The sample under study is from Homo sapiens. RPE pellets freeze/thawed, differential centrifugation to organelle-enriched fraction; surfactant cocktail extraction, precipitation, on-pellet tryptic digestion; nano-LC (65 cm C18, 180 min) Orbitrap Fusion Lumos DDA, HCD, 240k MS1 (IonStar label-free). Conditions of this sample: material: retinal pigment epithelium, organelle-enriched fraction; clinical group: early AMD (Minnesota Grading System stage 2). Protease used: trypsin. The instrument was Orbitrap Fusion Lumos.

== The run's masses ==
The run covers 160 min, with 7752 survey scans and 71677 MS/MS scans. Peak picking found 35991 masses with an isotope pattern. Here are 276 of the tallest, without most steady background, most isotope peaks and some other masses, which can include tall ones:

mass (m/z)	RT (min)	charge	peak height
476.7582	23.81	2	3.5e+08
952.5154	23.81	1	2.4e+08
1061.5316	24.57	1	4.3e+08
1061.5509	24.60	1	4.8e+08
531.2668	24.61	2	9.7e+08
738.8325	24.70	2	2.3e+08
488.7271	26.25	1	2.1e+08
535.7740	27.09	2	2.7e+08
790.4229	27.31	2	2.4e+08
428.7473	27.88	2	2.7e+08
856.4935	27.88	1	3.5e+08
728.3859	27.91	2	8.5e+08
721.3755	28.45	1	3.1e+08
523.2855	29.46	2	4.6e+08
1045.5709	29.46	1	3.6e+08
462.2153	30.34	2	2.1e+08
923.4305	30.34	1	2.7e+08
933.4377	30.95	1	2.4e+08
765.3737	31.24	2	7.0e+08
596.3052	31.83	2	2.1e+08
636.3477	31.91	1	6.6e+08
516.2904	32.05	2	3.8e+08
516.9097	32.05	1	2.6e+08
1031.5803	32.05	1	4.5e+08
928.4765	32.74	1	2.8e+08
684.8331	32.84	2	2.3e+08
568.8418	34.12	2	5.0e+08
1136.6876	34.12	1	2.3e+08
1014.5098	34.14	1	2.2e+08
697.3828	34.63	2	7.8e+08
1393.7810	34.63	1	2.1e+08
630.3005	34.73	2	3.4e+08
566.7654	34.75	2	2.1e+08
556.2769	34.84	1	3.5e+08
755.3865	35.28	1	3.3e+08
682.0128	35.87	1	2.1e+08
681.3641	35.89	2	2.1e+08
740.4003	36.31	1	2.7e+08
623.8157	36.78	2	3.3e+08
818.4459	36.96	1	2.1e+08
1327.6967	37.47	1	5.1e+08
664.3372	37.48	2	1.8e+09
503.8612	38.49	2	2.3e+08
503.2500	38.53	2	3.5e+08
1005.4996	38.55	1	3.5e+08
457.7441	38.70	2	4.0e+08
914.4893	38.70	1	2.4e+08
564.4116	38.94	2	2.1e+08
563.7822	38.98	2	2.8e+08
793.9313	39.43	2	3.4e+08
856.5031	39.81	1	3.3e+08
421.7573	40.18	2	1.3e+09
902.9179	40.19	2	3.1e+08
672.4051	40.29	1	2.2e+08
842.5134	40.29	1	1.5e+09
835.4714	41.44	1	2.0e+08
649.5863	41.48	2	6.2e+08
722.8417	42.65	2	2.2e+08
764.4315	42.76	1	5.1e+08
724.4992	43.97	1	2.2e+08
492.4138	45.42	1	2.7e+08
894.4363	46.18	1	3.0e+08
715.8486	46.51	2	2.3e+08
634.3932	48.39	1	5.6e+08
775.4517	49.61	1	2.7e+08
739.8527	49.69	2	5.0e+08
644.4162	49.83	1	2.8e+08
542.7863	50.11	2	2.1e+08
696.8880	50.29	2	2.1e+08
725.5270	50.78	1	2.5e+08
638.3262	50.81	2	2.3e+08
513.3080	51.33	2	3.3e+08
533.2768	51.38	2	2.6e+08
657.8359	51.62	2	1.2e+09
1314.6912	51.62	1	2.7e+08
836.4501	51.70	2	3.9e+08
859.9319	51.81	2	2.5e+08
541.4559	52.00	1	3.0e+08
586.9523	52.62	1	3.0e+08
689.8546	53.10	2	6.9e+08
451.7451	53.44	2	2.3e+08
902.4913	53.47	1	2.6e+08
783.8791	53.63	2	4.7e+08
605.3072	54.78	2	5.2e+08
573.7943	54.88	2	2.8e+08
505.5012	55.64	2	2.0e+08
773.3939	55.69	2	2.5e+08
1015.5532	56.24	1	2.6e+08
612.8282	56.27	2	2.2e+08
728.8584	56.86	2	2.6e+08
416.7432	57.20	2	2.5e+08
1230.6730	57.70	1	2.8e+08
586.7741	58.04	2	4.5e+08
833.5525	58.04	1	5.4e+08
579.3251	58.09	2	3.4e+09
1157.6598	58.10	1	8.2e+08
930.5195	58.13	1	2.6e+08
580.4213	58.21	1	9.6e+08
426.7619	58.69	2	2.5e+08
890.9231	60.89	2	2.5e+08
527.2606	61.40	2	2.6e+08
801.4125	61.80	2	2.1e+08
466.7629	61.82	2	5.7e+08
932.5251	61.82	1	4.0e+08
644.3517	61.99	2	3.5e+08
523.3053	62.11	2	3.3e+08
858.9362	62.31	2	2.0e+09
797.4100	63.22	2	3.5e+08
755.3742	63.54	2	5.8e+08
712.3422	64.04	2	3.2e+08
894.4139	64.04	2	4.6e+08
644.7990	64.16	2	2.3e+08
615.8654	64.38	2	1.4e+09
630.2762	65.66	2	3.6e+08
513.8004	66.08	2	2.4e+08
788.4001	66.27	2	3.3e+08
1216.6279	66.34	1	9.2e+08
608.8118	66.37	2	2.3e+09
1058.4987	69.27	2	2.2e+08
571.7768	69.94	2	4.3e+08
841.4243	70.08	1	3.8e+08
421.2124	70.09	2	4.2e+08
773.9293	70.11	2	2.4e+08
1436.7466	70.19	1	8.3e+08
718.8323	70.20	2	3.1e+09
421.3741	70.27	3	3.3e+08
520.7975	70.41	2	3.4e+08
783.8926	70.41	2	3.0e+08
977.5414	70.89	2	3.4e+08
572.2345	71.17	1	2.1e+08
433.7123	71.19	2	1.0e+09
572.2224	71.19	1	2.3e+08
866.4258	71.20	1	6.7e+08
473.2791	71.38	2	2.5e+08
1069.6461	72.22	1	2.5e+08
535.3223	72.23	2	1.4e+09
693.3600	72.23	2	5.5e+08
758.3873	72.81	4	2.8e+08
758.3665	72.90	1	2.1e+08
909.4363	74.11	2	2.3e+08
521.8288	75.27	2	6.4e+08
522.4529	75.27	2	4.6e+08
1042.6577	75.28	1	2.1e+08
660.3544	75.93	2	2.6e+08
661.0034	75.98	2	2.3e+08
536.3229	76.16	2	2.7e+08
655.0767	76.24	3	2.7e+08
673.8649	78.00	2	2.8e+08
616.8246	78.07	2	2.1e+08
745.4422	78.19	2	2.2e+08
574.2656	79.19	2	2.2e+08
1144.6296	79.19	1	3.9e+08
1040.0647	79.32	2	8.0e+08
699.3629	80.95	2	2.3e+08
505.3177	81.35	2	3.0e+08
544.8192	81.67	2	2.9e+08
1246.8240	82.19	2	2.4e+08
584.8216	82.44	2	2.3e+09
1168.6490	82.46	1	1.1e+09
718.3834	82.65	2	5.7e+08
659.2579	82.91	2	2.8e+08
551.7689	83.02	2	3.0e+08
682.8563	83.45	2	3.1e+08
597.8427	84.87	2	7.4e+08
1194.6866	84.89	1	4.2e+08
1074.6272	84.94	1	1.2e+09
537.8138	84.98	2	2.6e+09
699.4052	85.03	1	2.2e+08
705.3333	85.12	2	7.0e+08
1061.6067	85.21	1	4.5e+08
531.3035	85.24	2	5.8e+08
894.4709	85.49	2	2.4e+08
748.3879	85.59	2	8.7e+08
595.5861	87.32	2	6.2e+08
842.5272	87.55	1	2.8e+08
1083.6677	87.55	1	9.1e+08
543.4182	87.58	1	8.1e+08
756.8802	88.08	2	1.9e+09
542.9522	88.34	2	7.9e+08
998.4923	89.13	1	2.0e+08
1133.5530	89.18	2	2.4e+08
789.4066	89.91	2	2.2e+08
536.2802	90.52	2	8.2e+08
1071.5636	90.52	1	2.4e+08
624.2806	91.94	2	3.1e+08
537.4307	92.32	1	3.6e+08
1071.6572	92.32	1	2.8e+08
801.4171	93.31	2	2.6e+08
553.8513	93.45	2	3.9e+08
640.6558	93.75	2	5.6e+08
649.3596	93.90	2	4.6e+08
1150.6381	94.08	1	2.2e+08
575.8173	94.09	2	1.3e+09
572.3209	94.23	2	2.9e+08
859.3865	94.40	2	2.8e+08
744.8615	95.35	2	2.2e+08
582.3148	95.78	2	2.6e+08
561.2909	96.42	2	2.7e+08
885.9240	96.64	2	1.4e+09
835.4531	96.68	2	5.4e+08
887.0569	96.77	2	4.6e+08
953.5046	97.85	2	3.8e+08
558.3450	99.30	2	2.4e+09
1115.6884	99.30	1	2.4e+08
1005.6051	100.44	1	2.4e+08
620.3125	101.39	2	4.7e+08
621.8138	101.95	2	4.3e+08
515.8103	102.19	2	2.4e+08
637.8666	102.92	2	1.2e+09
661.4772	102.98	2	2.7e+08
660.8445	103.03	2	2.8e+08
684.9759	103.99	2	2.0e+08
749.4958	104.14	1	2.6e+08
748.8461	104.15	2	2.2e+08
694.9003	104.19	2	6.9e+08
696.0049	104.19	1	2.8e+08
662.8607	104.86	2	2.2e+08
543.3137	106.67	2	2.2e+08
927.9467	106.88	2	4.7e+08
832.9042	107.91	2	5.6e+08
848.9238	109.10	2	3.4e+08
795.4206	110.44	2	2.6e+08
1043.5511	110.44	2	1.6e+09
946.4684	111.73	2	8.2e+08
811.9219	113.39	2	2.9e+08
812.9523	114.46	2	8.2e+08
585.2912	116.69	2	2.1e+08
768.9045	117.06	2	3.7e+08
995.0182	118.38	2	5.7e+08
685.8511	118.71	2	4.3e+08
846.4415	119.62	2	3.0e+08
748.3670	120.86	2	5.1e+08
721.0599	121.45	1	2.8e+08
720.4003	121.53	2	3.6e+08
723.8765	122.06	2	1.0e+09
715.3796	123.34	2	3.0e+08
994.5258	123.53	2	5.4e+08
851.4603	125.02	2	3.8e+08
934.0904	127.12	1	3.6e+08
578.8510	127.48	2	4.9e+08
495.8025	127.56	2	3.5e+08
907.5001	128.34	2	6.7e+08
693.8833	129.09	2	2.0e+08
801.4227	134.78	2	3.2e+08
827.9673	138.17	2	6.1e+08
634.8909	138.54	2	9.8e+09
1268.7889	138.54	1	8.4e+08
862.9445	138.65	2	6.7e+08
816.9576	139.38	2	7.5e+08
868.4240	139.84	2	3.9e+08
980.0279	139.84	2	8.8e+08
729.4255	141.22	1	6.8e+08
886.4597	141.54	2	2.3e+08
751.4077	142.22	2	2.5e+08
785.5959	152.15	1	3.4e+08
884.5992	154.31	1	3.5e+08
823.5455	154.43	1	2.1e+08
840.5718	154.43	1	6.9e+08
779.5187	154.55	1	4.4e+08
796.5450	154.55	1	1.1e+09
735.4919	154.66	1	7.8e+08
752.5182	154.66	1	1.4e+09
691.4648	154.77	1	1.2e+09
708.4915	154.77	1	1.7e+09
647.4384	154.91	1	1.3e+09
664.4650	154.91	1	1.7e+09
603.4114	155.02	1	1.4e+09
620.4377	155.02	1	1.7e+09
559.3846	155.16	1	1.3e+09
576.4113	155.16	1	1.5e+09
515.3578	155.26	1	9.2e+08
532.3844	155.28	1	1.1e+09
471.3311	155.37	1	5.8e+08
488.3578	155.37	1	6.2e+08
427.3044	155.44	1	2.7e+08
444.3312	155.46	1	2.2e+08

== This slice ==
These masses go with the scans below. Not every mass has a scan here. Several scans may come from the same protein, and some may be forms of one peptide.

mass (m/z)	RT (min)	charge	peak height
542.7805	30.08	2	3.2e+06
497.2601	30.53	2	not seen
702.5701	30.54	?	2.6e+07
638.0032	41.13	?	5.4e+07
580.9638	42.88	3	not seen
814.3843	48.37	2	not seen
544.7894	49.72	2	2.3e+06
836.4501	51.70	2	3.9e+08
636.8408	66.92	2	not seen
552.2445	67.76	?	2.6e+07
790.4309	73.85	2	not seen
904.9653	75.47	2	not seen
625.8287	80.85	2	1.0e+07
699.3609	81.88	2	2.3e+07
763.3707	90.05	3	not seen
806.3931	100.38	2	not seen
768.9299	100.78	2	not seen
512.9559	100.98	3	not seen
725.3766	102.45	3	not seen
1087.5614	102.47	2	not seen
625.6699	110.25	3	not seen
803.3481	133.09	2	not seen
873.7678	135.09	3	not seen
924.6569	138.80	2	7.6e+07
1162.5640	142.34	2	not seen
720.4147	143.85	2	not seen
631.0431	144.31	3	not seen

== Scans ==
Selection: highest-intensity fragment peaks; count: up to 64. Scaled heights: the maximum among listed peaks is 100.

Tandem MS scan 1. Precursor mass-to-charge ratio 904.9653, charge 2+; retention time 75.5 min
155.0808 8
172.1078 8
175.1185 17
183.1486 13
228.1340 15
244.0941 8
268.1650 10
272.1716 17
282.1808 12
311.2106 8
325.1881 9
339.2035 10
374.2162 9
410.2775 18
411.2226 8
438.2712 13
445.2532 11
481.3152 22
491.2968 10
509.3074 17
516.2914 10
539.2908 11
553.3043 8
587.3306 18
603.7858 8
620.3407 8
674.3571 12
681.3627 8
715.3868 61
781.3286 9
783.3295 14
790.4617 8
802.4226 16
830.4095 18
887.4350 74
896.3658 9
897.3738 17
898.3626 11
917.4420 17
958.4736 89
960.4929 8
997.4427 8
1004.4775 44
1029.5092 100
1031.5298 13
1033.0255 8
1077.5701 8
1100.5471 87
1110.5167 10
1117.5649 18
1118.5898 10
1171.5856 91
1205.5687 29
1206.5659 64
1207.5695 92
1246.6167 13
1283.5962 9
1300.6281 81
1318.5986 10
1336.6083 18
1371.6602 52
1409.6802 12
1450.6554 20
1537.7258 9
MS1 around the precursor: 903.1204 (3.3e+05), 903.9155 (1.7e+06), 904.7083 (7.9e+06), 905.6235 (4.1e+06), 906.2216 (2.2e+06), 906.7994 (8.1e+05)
Assignments: {"int(GP)": 155.08, "y1": 175.12, "b3": 228.13, "int(AGD)": 244.09, "int(LGP)": 268.17, "int(PLA)": 282.18, "b4": 325.19, "int(GPLA)": 339.20, "y4": 374.22, "a5": 410.28, "int(PLAE)": 411.22, "b5": 438.27, "y5": 445.25, "a6": 481.32, "b6-H2O": 491.30, "b6": 509.31, "y6": 516.29, "y7": 587.33, "b7-H2O": 620.34, "y9": 715.39, "y10": 830.41, "y11": 887.44, "y12": 958.47, "y13": 1029.51, "y14": 1100.55, "y15": 1171.59, "y16-NH3": 1283.60, "y16": 1300.63, "y17": 1371.66}
Peptide matches:
  GLGPLAEAAAAGDGAAAAGAAR [99%]
Source protein: Striatin (STRN, O43815)

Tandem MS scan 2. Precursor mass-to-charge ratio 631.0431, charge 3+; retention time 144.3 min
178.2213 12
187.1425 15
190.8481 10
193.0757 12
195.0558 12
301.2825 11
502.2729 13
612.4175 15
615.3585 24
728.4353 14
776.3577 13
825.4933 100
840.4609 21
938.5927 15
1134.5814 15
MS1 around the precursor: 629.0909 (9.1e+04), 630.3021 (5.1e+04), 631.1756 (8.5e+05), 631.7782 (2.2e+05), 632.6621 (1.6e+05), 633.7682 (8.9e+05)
Assignments: {"y4": 502.27, "y5": 615.36, "y6": 728.44, "y7": 825.49, "b9": 840.46, "y8": 938.59}
Peptide matches:
  MGPIGVTLALLPLLQQAR [90%]
Source protein: Retinol dehydrogenase 5 (RDH5, Q92781)

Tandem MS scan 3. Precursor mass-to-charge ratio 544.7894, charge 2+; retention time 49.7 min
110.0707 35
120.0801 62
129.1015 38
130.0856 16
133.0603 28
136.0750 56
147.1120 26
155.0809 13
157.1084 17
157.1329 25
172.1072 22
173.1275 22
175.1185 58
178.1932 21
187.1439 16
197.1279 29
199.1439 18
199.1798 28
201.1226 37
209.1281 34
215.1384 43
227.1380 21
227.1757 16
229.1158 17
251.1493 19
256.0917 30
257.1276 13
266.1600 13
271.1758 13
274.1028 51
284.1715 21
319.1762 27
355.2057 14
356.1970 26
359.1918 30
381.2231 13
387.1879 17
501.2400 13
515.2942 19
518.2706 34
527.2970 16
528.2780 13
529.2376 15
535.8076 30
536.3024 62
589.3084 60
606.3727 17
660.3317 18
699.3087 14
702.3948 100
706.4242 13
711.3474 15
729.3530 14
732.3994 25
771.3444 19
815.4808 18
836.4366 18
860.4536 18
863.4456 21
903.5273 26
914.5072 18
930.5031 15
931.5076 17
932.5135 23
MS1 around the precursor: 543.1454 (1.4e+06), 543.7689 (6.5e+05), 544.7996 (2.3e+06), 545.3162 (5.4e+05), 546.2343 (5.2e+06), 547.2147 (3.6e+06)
Assignments: {"imm H": 110.07, "imm F": 120.08, "y1-H2O": 129.10, "y1-NH3": 130.09, "y1": 147.11, "b3-H2O": 256.09, "y2-H2O": 266.16, "b3": 274.10, "y2": 284.17, "y3": 355.21, "a4": 359.19, "b4": 387.19, "y5": 589.31, "y6": 702.39, "y7": 815.48, "y8": 930.50, "y8 M+1": 931.51}
Peptide matches:
  ASDILSFAHK [99%]
Source protein: Transient receptor potential cation channel subfamily M member 1 (TRPM1, Q7Z4N2)

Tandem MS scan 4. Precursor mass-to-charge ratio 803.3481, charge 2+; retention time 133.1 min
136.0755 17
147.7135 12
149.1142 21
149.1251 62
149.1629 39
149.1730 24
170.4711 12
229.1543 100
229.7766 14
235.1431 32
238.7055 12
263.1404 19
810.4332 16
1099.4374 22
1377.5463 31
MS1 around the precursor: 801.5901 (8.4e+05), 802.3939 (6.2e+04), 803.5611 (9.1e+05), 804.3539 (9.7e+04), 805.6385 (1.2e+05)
Assignments: {"y2": 229.15, "b10": 1099.44, "b12": 1377.55}
Peptide matches:
  GDVDMSEVEHFMPI [60%]
  none of these [40%]
Source protein: AP-1 complex subunit mu-1 (AP1M1, Q9BXS5), if the peptide is right

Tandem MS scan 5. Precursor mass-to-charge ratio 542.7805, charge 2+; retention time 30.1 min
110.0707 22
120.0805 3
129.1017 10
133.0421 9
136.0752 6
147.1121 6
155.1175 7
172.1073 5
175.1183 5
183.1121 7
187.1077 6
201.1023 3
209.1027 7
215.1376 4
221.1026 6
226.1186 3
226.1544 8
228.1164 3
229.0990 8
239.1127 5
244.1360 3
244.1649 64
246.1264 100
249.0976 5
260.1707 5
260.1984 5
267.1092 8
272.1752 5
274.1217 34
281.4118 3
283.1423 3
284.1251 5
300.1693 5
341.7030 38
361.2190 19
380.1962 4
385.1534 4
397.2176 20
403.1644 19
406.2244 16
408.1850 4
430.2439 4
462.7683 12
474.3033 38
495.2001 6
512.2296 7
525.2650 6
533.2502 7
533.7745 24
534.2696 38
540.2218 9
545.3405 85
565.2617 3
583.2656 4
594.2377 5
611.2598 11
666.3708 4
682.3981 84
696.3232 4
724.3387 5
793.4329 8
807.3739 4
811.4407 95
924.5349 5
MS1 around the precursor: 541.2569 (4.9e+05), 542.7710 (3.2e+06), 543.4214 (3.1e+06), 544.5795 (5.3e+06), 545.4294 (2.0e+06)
Assignments: {"imm H": 110.07, "a1": 133.04, "y1-NH3": 172.11, "int(HA)": 209.10, "int(LT)": 215.14, "int(EH-CO)": 239.11, "a2": 246.13, "int(EH-H2O)": 249.10, "y2": 260.17, "int(EH)": 267.11, "b2": 274.12, "y6++": 341.70, "y3": 361.22, "b3-H2O": 385.15, "y7-H2O++": 397.22, "b3": 403.16, "y7++": 406.22, "y8++": 462.77, "y4": 474.30, "a4": 512.23, "precursor-H2O++": 533.77, "precursor-NH3++": 534.27, "b4": 540.22, "y5": 545.34, "a5": 583.27, "b5": 611.26, "y6": 682.40, "b6": 724.34, "y7-H2O": 793.43, "b7-H2O": 807.37, "y7": 811.44}
Peptide matches:
  C(cam)LEHALTAR(me) [85%]
  none of these [15%]
Source protein: Retinol dehydrogenase 5 (RDH5, Q92781)

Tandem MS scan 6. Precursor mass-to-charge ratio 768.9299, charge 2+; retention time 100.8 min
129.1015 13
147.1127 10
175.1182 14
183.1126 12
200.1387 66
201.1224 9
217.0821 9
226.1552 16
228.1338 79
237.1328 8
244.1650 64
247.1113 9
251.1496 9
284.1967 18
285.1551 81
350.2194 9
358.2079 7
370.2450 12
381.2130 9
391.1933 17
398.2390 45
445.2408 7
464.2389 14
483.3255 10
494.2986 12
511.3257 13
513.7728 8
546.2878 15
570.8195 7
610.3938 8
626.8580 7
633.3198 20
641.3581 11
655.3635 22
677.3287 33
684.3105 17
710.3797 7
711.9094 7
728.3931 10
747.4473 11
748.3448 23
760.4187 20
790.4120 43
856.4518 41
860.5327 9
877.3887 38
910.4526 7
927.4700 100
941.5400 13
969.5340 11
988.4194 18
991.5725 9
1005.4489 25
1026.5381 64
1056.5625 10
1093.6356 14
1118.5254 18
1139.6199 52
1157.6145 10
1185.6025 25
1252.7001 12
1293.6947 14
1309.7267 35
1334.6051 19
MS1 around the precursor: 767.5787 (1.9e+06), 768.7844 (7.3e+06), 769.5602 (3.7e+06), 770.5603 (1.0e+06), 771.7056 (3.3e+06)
Assignments: {"y1-H2O": 129.10, "y1": 147.11, "a2": 200.14, "y2-H2O": 226.16, "b2": 228.13, "int(VH)": 237.13, "y2": 244.17, "int(HL)": 251.15, "int(LGL)": 284.20, "b3": 285.16, "int(LVH)": 350.22, "y3": 358.21, "a4": 370.25, "b4-NH3": 381.21, "b4": 398.24, "y4": 445.24, "y8++": 464.24, "a5": 483.33, "b5-NH3": 494.30, "b5": 511.33, "y9++": 513.77, "y5": 546.29, "b6": 610.39, "y11++": 626.86, "y12++": 655.36, "y6": 677.33, "y13++": 711.91, "b7": 747.45, "precursor-NH3++": 760.42, "y7": 790.41, "b8": 860.53, "y8": 927.47, "b9": 991.57, "y9": 1026.54, "y10": 1139.62, "y11": 1252.70, "b12": 1293.69, "y12": 1309.73}
Peptide matches:
  NLGLLVHLMTSNPK [99%]
Source protein: ATP-binding cassette sub-family A member 2 (ABCA2, Q9BZC7)

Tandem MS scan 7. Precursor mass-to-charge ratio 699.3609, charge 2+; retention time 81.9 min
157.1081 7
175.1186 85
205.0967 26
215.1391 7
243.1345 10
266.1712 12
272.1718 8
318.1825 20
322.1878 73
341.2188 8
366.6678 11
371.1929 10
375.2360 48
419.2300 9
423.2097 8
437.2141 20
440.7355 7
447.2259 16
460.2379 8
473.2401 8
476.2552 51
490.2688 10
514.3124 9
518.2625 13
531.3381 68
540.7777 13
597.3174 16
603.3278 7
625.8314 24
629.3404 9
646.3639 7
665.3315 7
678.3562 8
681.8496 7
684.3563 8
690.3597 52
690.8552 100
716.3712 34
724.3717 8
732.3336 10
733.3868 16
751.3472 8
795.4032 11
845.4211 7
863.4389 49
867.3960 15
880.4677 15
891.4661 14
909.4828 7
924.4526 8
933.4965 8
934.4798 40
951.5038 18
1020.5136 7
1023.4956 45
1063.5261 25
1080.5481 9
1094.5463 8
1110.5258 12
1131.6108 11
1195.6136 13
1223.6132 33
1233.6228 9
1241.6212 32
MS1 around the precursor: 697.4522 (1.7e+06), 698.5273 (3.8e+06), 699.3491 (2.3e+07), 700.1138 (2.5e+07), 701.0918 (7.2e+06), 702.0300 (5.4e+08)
Assignments: {"y1-H2O": 157.11, "y1": 175.12, "b2": 205.10, "int(LE-CO)": 215.14, "int(LE)": 243.13, "b3": 318.18, "int(GLEA)": 371.19, "a4": 419.23, "y7++": 440.74, "b4": 447.23, "y8++": 476.26, "a5": 490.27, "y4-NH3": 514.31, "b5": 518.26, "y4": 531.34, "y9++": 540.78, "y10++": 597.32, "y11++": 625.83, "y5-NH3": 629.34, "y5": 646.36, "b6": 665.33, "precursor-H2O++": 690.36, "precursor-NH3++": 690.86, "y6-NH3": 716.37, "y7-NH3": 863.44, "b8": 867.40, "y7": 880.47, "y8-H2O": 933.50, "y8-NH3": 934.48, "y8": 951.50, "y9-NH3": 1063.53, "y9": 1080.55, "a11": 1195.61, "b11": 1223.61, "y11-NH3": 1233.62}
Peptide matches:
  FGLEAFSDSLRR [99%]
Source protein: Retinol dehydrogenase 5 (RDH5, Q92781)

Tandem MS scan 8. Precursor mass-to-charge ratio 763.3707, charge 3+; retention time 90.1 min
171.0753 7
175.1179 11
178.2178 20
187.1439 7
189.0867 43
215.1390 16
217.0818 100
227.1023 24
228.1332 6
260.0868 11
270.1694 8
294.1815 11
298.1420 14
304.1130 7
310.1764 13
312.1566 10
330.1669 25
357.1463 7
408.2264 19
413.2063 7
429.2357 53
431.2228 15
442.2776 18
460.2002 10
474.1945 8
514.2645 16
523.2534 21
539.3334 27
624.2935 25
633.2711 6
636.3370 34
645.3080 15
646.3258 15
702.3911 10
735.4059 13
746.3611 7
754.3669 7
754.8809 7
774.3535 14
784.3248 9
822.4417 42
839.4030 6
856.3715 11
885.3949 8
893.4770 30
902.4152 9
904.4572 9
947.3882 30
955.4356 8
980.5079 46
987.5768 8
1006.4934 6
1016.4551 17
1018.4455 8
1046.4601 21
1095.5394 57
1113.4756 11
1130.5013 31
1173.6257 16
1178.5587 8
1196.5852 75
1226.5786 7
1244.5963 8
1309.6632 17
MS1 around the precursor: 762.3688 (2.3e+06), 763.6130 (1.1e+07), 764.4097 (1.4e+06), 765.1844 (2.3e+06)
Assignments: {"y2": 294.18, "int(TDS)": 304.11, "int(SEL-H2O)": 312.16, "int(SEL)": 330.17, "y3": 408.23, "y4": 523.25, "y5": 636.34, "b12-NH3++": 645.31, "y6": 735.41, "y14-H2O++": 754.37, "y7": 822.44, "y8": 893.48, "y9": 980.51, "y10": 1095.54, "y11": 1196.59, "y12": 1309.66}
Peptide matches:
  ETAM(ox)IAKSELTDSASVLDNFK via the M+2 peak [90%]
Source protein: Striatin (STRN, O43815)

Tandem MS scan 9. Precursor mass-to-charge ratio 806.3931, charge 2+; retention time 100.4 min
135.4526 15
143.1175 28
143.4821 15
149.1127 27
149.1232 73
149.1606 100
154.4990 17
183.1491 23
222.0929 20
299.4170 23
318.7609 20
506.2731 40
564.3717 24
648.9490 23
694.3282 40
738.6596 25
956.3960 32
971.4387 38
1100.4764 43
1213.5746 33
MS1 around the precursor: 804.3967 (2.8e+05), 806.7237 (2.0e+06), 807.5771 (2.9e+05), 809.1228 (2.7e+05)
Assignments: {"a2": 143.12, "y4": 506.27, "y6": 694.33, "y8": 971.44, "y9": 1100.48, "y10": 1213.57}
Peptide matches:
  AVVELENYGMPFSR [90%]
Source protein: Succinate dehydrogenase [ubiquinone] flavoprotein subunit, mitochondrial (SDHA, P31040)

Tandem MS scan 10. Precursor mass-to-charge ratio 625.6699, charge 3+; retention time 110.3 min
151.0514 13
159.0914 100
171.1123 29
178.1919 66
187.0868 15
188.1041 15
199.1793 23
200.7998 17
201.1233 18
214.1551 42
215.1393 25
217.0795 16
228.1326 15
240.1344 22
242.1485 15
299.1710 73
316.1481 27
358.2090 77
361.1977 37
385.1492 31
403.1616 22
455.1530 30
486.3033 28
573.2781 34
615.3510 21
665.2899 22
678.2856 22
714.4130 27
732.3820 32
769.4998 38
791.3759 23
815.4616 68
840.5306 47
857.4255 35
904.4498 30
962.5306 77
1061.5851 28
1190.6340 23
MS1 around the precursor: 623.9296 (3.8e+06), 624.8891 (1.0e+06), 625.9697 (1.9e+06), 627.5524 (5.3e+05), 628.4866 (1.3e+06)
Assignments: {"imm W": 159.09, "b2": 171.11, "int(TV)": 201.12, "int(IQ-CO)": 214.16, "int(SE)": 217.08, "int(IQ)": 242.15, "b3": 299.17, "int(SEV)": 316.15, "y4": 358.21, "int(WSE-H2O)": 385.15, "int(WSE)": 403.16, "y5": 486.30, "y6": 615.35, "y7": 714.41, "y13++": 732.38, "y8": 815.46, "y9": 962.53, "y10": 1061.59, "y11": 1190.63}
Peptide matches:
  GIQIWSEVFTVEKPGGK [99%]
Source protein: Atlastin-3 (ATL3, Q6DD88)

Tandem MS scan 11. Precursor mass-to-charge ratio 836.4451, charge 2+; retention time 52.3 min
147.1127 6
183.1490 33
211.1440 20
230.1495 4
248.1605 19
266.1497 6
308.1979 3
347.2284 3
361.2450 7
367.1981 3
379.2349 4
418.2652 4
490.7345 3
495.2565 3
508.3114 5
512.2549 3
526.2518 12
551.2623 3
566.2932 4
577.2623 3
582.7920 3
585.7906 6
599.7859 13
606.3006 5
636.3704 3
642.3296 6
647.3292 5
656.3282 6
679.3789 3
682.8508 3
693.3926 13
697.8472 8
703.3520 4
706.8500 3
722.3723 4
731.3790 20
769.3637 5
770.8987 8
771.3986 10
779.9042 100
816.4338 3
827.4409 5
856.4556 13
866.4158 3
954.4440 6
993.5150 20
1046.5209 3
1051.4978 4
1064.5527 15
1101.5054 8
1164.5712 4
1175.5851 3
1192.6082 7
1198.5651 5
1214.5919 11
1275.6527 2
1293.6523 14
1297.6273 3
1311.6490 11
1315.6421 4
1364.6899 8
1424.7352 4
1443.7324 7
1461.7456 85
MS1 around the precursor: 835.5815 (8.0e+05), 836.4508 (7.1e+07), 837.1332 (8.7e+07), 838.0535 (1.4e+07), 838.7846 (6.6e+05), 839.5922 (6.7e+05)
Assignments: {"y1": 147.11, "a2": 183.15, "b2": 211.14, "y2-H2O": 230.15, "y2": 248.16, "int(PPA)": 266.15, "b3": 308.20, "y3": 361.25, "int(PPAT)": 367.20, "b4": 379.23, "int(PPATQ)": 495.26, "y4": 508.31, "int(PPATQA)": 566.29, "b12++": 582.79, "int(PATQAH)": 606.30, "y6": 636.37, "y12++": 647.33, "b13++": 656.33, "b7": 679.38, "y13++": 682.85, "y7": 693.39, "y14-H2O++": 722.37, "y14++": 731.38, "y15-H2O++": 770.90, "y15-NH3++": 771.40, "y15++": 779.90, "b8": 816.43, "precursor-H2O++": 827.44, "y8": 856.46, "y9": 993.52, "y10": 1064.55, "b12": 1164.57, "y11-NH3": 1175.59, "y11": 1192.61, "y12-H2O": 1275.65, "y12": 1293.65, "b13": 1311.65, "y13": 1364.69, "b14": 1424.74, "y14-H2O": 1443.73, "y14": 1461.75}
Peptide matches:
  LPPATQAHYGGAFLTK [99%]
Source protein: Retinol dehydrogenase 5 (RDH5, Q92781)

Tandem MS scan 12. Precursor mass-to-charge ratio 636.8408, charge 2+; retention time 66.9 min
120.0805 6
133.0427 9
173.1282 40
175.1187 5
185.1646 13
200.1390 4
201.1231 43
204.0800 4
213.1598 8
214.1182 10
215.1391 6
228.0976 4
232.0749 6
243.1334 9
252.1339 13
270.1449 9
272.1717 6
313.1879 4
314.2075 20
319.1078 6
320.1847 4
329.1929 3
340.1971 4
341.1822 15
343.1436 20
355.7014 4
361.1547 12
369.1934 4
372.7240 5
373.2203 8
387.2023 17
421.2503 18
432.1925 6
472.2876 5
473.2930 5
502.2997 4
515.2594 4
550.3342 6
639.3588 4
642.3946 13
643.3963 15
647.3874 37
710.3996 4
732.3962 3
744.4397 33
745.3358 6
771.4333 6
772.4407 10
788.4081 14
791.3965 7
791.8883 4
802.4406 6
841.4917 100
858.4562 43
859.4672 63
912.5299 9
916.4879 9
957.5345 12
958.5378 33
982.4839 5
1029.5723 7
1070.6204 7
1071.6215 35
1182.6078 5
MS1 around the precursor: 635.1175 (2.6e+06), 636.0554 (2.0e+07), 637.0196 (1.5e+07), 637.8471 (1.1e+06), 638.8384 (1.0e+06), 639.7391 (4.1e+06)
Assignments: {"imm C(cam)": 133.04, "a2": 173.13, "b2": 201.12, "int(SC(cam)A)": 319.11, "y3": 340.20, "b3-H2O": 343.14, "b3": 361.15, "y7++": 372.72, "y8++": 421.25, "b4": 432.19, "int(PPPPI)": 502.30, "y5": 550.33, "int(PPPPIH)": 639.36, "y6": 647.39, "y7": 744.44, "y8": 841.49, "y9": 912.53}
Peptide matches:
  LSC(cam)APPPPIHAI [99%]
Source protein: Solute carrier family 23 member 2 (SLC23A2, Q9UGH3)

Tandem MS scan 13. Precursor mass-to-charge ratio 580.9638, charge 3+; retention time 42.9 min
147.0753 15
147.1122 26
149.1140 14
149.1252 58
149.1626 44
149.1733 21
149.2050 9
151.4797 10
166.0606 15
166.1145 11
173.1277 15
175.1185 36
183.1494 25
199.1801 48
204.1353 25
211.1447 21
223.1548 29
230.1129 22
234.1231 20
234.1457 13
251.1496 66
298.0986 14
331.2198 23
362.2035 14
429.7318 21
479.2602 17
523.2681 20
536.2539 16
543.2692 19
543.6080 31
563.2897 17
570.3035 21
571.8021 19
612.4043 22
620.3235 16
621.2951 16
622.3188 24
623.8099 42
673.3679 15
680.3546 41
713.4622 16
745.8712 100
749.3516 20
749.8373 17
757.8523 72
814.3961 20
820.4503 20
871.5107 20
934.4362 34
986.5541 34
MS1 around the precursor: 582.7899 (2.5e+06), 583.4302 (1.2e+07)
Assignments: {"y2++": 166.11, "y1": 175.12, "a2": 223.15, "b2": 251.15, "y2": 331.22, "y7++": 429.73, "y14+++": 543.27, "y14+++ M+1": 543.61, "y11++": 623.81, "y12++": 680.35, "y13++": 745.87, "y14++": 814.40}
Peptide matches:
  LHMLSSVDLNGQDRR [99%]
Source protein: Very low-density lipoprotein receptor (VLDLR, P98155)

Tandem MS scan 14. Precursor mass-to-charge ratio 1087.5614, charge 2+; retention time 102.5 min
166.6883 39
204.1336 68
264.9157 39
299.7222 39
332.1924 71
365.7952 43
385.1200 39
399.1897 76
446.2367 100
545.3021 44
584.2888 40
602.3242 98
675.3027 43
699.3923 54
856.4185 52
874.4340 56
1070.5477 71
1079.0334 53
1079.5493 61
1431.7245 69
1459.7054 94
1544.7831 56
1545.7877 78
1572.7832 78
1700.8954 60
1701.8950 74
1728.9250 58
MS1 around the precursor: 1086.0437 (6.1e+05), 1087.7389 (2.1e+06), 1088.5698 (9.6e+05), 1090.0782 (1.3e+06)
Assignments: {"y2": 204.13, "y4": 332.19, "y5": 446.24, "y6": 545.30, "y7": 602.32, "b6": 699.39, "precursor-NH3++": 1079.03, "a13": 1431.72, "b13": 1459.71, "b14": 1572.78}
Peptide matches:
  LC(cam)LGVRPGEC(cam)FGLLGVNGAGK [90%]
Source protein: ATP-binding cassette sub-family A member 2 (ABCA2, Q9BZC7)

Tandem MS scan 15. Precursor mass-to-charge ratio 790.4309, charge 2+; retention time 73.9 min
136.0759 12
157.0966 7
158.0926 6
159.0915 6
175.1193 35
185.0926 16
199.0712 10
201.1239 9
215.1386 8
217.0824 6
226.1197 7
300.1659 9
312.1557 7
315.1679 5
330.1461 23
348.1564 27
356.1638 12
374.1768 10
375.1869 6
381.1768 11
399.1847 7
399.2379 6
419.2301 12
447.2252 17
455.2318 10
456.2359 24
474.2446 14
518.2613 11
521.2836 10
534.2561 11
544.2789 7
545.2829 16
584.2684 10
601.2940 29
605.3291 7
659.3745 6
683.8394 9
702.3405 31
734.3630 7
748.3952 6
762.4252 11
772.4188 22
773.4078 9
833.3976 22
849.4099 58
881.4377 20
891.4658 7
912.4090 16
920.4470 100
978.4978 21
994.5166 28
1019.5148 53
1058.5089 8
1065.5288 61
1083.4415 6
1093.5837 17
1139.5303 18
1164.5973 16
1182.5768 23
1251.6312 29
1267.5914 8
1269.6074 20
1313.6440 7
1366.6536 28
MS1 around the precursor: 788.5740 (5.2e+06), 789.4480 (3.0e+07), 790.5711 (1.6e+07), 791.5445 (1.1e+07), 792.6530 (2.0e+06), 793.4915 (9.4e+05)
Assignments: none
Peptide matches: none found
A peptide near this m/z would explain some peaks: SGESQVLFETEISR (2+), giving y1 175.12, y5 605.33, y6 734.36, y7 881.44, y8 994.52, y9 1093.58

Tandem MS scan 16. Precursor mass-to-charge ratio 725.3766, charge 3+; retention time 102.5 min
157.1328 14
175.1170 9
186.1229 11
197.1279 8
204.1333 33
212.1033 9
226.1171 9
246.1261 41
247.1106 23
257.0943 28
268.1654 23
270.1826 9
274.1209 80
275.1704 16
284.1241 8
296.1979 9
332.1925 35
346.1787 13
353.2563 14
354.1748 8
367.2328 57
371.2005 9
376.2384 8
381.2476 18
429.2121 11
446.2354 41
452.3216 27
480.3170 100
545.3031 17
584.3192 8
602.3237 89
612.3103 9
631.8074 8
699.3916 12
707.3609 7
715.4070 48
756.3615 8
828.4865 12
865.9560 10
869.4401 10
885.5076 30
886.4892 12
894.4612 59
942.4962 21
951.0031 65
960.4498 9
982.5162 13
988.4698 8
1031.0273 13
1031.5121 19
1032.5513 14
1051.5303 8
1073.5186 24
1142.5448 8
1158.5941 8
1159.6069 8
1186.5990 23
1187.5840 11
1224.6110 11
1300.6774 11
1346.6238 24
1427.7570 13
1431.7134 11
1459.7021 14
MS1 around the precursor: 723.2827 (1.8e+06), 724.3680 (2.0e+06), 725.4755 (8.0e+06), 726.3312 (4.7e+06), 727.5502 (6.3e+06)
The same neutral mass as scan 14, at another charge and at about the same time. The peaks in common include that scan's b6, b13, y2, y4, y5, y6 and y7.
Assignments: {"y2-H2O": 186.12, "y2": 204.13, "a2": 246.13, "int(LGV)": 270.18, "b2": 274.12, "y3": 275.17, "int(PGE)": 284.12, "y4": 332.19, "y5-NH3": 429.21, "y5": 446.24, "y6": 545.30, "y7": 602.32, "b6": 699.39, "y8": 715.41, "y9": 828.49, "y17++": 865.96, "y10": 885.51, "y18++": 894.46, "y19-NH3++": 942.50, "y19++": 951.00, "b9": 982.52, "y20++": 1031.03, "b10": 1142.54, "b12": 1346.62, "a13": 1431.71, "b13": 1459.70}
Peptide matches:
  LC(cam)LGVRPGEC(cam)FGLLGVNGAGK [99%]
Source protein: ATP-binding cassette sub-family A member 2 (ABCA2, Q9BZC7)

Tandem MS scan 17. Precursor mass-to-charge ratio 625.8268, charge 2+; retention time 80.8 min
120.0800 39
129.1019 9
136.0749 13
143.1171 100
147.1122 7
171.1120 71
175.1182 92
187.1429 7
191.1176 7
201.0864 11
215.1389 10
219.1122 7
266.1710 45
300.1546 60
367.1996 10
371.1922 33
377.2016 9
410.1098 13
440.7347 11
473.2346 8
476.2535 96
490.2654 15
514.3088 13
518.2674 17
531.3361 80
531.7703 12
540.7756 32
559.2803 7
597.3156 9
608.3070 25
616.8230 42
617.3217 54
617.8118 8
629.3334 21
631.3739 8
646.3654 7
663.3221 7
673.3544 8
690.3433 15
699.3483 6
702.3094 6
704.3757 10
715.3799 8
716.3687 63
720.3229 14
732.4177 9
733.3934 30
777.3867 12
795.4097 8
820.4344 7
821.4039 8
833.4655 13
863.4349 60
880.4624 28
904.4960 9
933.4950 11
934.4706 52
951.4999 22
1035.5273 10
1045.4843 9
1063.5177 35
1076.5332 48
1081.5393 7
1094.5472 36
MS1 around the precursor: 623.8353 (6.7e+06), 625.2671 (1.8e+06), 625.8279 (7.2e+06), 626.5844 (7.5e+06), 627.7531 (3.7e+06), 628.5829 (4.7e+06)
Against scan 7, this peptide measures about 147.07 Da lighter. The peaks in common include that scan's y4, y5, y7, y7++, y8, y8++, y9++ and y10++. Moved by the same mass: that scan's b3 to 171.11 (b2 here), b4 to 300.15 (b3 here), b5 to 371.19 (b4 here), b8 to 720.32 (b7 here), b11 to 1076.53 (b10 here).
Assignments: {"imm F": 120.08, "a2": 143.12, "b2": 171.11, "y1": 175.12, "int(AF-CO)": 191.12, "int(EA)": 201.09, "int(AF)": 219.11, "b3": 300.15, "y6++": 367.20, "b4": 371.19, "y7++": 440.73, "y8++": 476.25, "y4-NH3": 514.31, "y4": 531.34, "y9-H2O++": 531.77, "y9++": 540.78, "y10++": 597.32, "precursor-H2O++": 616.82, "precursor-H2O++ M+1": 617.32, "y5-NH3": 629.33, "y5": 646.37, "b7-H2O": 702.31, "y6-H2O": 715.38, "y6-NH3": 716.37, "b7": 720.32, "y6": 733.39, "y7-NH3": 863.43, "y7": 880.46, "y8-H2O": 933.50, "y8-NH3": 934.47, "y8": 951.50, "y9-NH3": 1063.52, "b10": 1076.53}
Peptide matches:
  GLEAFSDSLRR [99%]
Source protein: Retinol dehydrogenase 5 (RDH5, Q92781)

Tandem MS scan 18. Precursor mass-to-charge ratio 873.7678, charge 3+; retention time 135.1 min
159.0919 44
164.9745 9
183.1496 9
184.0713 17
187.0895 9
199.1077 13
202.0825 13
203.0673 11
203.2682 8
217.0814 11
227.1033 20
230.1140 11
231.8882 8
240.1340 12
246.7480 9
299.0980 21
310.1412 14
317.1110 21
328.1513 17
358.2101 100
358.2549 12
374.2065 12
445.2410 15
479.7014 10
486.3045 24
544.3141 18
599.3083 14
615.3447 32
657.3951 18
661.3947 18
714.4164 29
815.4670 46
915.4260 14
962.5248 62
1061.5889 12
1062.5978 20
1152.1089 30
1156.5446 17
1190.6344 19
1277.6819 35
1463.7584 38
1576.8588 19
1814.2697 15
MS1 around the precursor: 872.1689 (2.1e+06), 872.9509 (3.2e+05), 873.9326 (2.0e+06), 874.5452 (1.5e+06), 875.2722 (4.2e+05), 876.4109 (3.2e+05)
Against scan 10, this peptide measures about 744.29 Da heavier. Recurring here: that scan's y4, y5, y6, y7, y8, y9, y10 and y11.
Assignments: {"imm W": 159.09, "b3-H2O": 184.07, "int(PE-CO)": 199.11, "b3": 202.08, "int(SD)": 203.07, "int(SE)": 217.08, "int(PE)": 227.10, "b4-H2O": 299.10, "int(PET-H2O)": 310.14, "b4": 317.11, "int(PET)": 328.15, "y4": 358.21, "y5": 486.30, "int(PETTGI)": 599.31, "y6": 615.34, "y7": 714.42, "y8": 815.47, "y9": 962.52, "y10": 1061.59, "y21++": 1152.11, "b12": 1156.54, "y11": 1190.63, "y12": 1277.68, "y13": 1463.76, "y14": 1576.86}
Peptide matches:
  GGSDPETTGIQIWSEVFTVEKPGGK [99%]
Source protein: Atlastin-3 (ATL3, Q6DD88)

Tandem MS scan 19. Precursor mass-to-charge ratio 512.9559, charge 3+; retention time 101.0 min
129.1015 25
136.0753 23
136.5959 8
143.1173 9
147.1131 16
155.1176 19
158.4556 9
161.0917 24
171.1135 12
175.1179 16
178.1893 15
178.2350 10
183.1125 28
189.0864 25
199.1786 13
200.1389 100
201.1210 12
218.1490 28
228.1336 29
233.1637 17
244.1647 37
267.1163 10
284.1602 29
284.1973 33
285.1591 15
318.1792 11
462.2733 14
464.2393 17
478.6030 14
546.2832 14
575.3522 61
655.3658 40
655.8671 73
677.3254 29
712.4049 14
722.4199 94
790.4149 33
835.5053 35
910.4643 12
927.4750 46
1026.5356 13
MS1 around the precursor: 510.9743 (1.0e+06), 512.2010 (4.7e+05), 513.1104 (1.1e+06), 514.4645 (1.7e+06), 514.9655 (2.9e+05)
Same neutral mass as scan 6, in a different charge state and at about the same time. The peaks in common include scan 6's y2, y5, y6, y7, y8, y8++, y9 and y12++.
Assignments: {"y1-H2O": 129.10, "y1": 147.11, "a2": 200.14, "b2": 228.13, "y2": 244.16, "int(LGL)": 284.20, "b3": 285.16, "y8++": 464.24, "y5": 546.28, "y12++": 655.37, "y6": 677.33, "y7": 790.41, "y8": 927.48, "y9": 1026.54}
Peptide matches:
  NLGLLVHLMTSNPK [99%]
Source protein: ATP-binding cassette sub-family A member 2 (ABCA2, Q9BZC7)

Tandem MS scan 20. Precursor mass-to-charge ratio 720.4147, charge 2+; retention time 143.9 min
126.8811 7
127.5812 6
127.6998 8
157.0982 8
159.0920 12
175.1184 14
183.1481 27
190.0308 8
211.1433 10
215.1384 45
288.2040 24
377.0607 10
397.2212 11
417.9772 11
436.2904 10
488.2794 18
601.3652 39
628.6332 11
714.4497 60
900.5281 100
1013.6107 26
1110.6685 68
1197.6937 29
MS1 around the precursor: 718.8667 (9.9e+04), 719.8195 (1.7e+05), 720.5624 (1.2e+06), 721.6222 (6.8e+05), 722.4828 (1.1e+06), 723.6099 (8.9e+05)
Assignments: {"imm W": 159.09, "y1": 175.12, "int(PL-CO)": 183.15, "int(PL)": 211.14, "a2": 215.14, "y2": 288.20, "int(PLW)": 397.22, "y4": 488.28, "y5": 601.37, "y6": 714.45, "y7": 900.53, "y8": 1013.61, "y9": 1110.67, "y10": 1197.69}
Peptide matches:
  ELSPLWLLAELR [99%]
Source protein: Serine/threonine-protein kinase 11-interacting protein (STK11IP, Q8N1F8)

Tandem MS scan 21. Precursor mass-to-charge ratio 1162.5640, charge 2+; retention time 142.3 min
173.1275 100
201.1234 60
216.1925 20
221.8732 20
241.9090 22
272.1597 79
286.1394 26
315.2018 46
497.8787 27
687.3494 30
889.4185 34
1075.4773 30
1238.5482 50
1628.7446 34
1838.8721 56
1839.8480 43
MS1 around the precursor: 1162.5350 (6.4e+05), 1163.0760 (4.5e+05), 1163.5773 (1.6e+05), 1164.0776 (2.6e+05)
Assignments: {"a2": 173.13, "b2": 201.12, "b3": 272.16, "int(AVD)": 286.14, "y3": 315.20, "y6": 687.35, "y8": 889.42, "y9": 1075.48, "y10": 1238.55, "y14": 1628.74, "y16": 1838.87}
Peptide matches:
  SIAVDPLSGFVYWSDWGEPAK [90%]
Source protein: Very low-density lipoprotein receptor (VLDLR, P98155)

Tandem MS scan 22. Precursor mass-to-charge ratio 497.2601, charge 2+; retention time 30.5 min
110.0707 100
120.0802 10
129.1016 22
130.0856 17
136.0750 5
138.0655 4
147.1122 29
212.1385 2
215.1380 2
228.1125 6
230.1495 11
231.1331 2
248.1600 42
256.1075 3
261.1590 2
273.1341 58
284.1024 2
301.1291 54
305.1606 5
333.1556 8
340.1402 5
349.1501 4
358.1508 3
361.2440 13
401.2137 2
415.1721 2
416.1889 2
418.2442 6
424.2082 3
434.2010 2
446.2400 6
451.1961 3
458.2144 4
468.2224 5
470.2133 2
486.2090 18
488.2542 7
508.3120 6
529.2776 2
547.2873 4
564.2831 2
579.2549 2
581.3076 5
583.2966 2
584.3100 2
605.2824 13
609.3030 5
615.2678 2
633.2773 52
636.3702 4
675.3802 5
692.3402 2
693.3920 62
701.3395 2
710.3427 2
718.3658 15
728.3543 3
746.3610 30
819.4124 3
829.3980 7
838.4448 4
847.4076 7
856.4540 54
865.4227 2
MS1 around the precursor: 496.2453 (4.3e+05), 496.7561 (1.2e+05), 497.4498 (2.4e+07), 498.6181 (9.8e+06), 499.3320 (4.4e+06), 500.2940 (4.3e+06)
Compared with scan 11, the neutral mass is about 678.37 Da lighter. Shared peaks include that scan's y1, y2, y3, y4, y6, y7 and y8. Shifted by that mass: that scan's b12 to 486.21 (b5 here), b13 to 633.28 (b6 here), b14 to 746.36 (b7 here).
Assignments: {"imm H": 110.07, "imm F": 120.08, "y1-H2O": 129.10, "y1-NH3": 130.09, "imm Y": 136.08, "y1": 147.11, "int(LT)": 215.14, "y2-H2O": 230.15, "y2-NH3": 231.13, "y2": 248.16, "int(FL)": 261.16, "a2": 273.13, "b2": 301.13, "int(GGAF)": 333.16, "b3-H2O": 340.14, "int(YGGA)": 349.15, "b3": 358.15, "y3": 361.24, "b4": 415.17, "b8++": 424.21, "a5": 458.21, "b5": 486.21, "precursor-H2O++": 488.25, "y4": 508.31, "a6": 605.28, "b6-H2O": 615.27, "b6": 633.28, "y6": 636.37, "y7-H2O": 675.38, "y7": 693.39, "a7": 718.37, "b7-H2O": 728.35, "b7": 746.36, "a8": 819.41, "b8-H2O": 829.40, "y8-H2O": 838.44, "b8": 847.41, "y8": 856.45}
Peptide matches:
  HYGGAFLTK [99%]
Source protein: Retinol dehydrogenase 5 (RDH5, Q92781)

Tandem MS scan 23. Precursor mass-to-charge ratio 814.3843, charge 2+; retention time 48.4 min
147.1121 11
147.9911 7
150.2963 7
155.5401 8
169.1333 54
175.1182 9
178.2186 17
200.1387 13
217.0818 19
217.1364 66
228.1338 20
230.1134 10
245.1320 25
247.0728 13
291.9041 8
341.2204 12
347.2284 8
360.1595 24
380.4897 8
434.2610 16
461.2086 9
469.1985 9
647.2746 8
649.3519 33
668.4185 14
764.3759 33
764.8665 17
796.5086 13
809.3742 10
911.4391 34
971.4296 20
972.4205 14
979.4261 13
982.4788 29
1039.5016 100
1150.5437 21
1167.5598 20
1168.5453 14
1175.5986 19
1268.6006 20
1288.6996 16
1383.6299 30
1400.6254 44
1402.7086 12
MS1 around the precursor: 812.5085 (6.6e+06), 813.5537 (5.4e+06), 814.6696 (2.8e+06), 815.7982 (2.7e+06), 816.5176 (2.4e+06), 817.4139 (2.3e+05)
Assignments: {"y1": 147.11, "int(DT)": 217.08, "a2": 217.14, "int(TQ)": 230.11, "b2": 245.13, "int(MD)": 247.07, "y3": 347.23, "b3": 360.16, "y4": 434.26, "b4": 461.21, "y6": 649.35, "y7": 764.38, "y8": 911.44, "b9": 979.43, "y9": 982.48, "y10": 1039.50, "y11-NH3": 1150.54, "y11": 1167.56, "y12": 1268.60, "y13": 1383.63}
Peptide matches:
  LMDTQGAFDSQSTVK [99%]
Source protein: Atlastin-3 (ATL3, Q6DD88)

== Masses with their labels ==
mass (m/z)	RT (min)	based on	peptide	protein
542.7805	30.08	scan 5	C(cam)LEHALTAR(me)	RDH5
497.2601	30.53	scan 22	HYGGAFLTK	RDH5
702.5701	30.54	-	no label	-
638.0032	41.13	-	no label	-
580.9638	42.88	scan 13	LHMLSSVDLNGQDRR	VLDLR
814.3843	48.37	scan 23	LMDTQGAFDSQSTVK	ATL3
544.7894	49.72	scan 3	ASDILSFAHK	TRPM1
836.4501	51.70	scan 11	LPPATQAHYGGAFLTK	RDH5
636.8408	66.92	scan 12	LSC(cam)APPPPIHAI	SLC23A2
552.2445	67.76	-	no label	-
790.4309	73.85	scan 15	no label	-
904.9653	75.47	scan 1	GLGPLAEAAAAGDGAAAAGAAR	STRN
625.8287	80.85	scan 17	GLEAFSDSLRR	RDH5
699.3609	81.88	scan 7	FGLEAFSDSLRR	RDH5
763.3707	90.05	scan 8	ETAM(ox)IAKSELTDSASVLDNFK via the M+2 peak	STRN
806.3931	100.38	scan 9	AVVELENYGMPFSR	SDHA
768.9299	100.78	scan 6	NLGLLVHLMTSNPK	ABCA2
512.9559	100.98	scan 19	NLGLLVHLMTSNPK	ABCA2
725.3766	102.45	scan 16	LC(cam)LGVRPGEC(cam)FGLLGVNGAGK	ABCA2
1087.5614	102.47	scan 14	LC(cam)LGVRPGEC(cam)FGLLGVNGAGK	ABCA2
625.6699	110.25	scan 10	GIQIWSEVFTVEKPGGK	ATL3
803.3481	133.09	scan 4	GDVDMSEVEHFMPI (uncertain)	AP1M1, if the peptide is right
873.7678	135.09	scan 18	GGSDPETTGIQIWSEVFTVEKPGGK	ATL3
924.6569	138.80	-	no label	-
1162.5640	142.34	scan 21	SIAVDPLSGFVYWSDWGEPAK	VLDLR
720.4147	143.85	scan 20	ELSPLWLLAELR	STK11IP
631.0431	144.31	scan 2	MGPIGVTLALLPLLQQAR	RDH5

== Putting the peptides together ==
- Scans 1 and 8: 2 peptides of Striatin (STRN, O43815). These scans cover residues 23-44 and 215-235 of its 780 residues.
- Scans 2, 5, 7, 11, 17 and 22: 6 peptides of Retinol dehydrogenase 5 (RDH5, Q92781). These scans cover residues 138-155, 180-191, 229-244 and 267-275 of its 318 residues.
- Scans 6, 14, 16 and 19: 2 peptides of ATP-binding cassette sub-family A member 2 (ABCA2, Q9BZC7). These scans cover residues 445-458 and 2073-2093 of its 2435 residues.
- Scans 10, 18 and 23: 3 peptides of Atlastin-3 (ATL3, Q6DD88). These scans cover residues 110-134 and 140-154 of its 541 residues.
- Scans 13 and 21: 2 peptides of Very low-density lipoprotein receptor (VLDLR, P98155). These scans cover residues 560-580 and 621-635 of its 873 residues.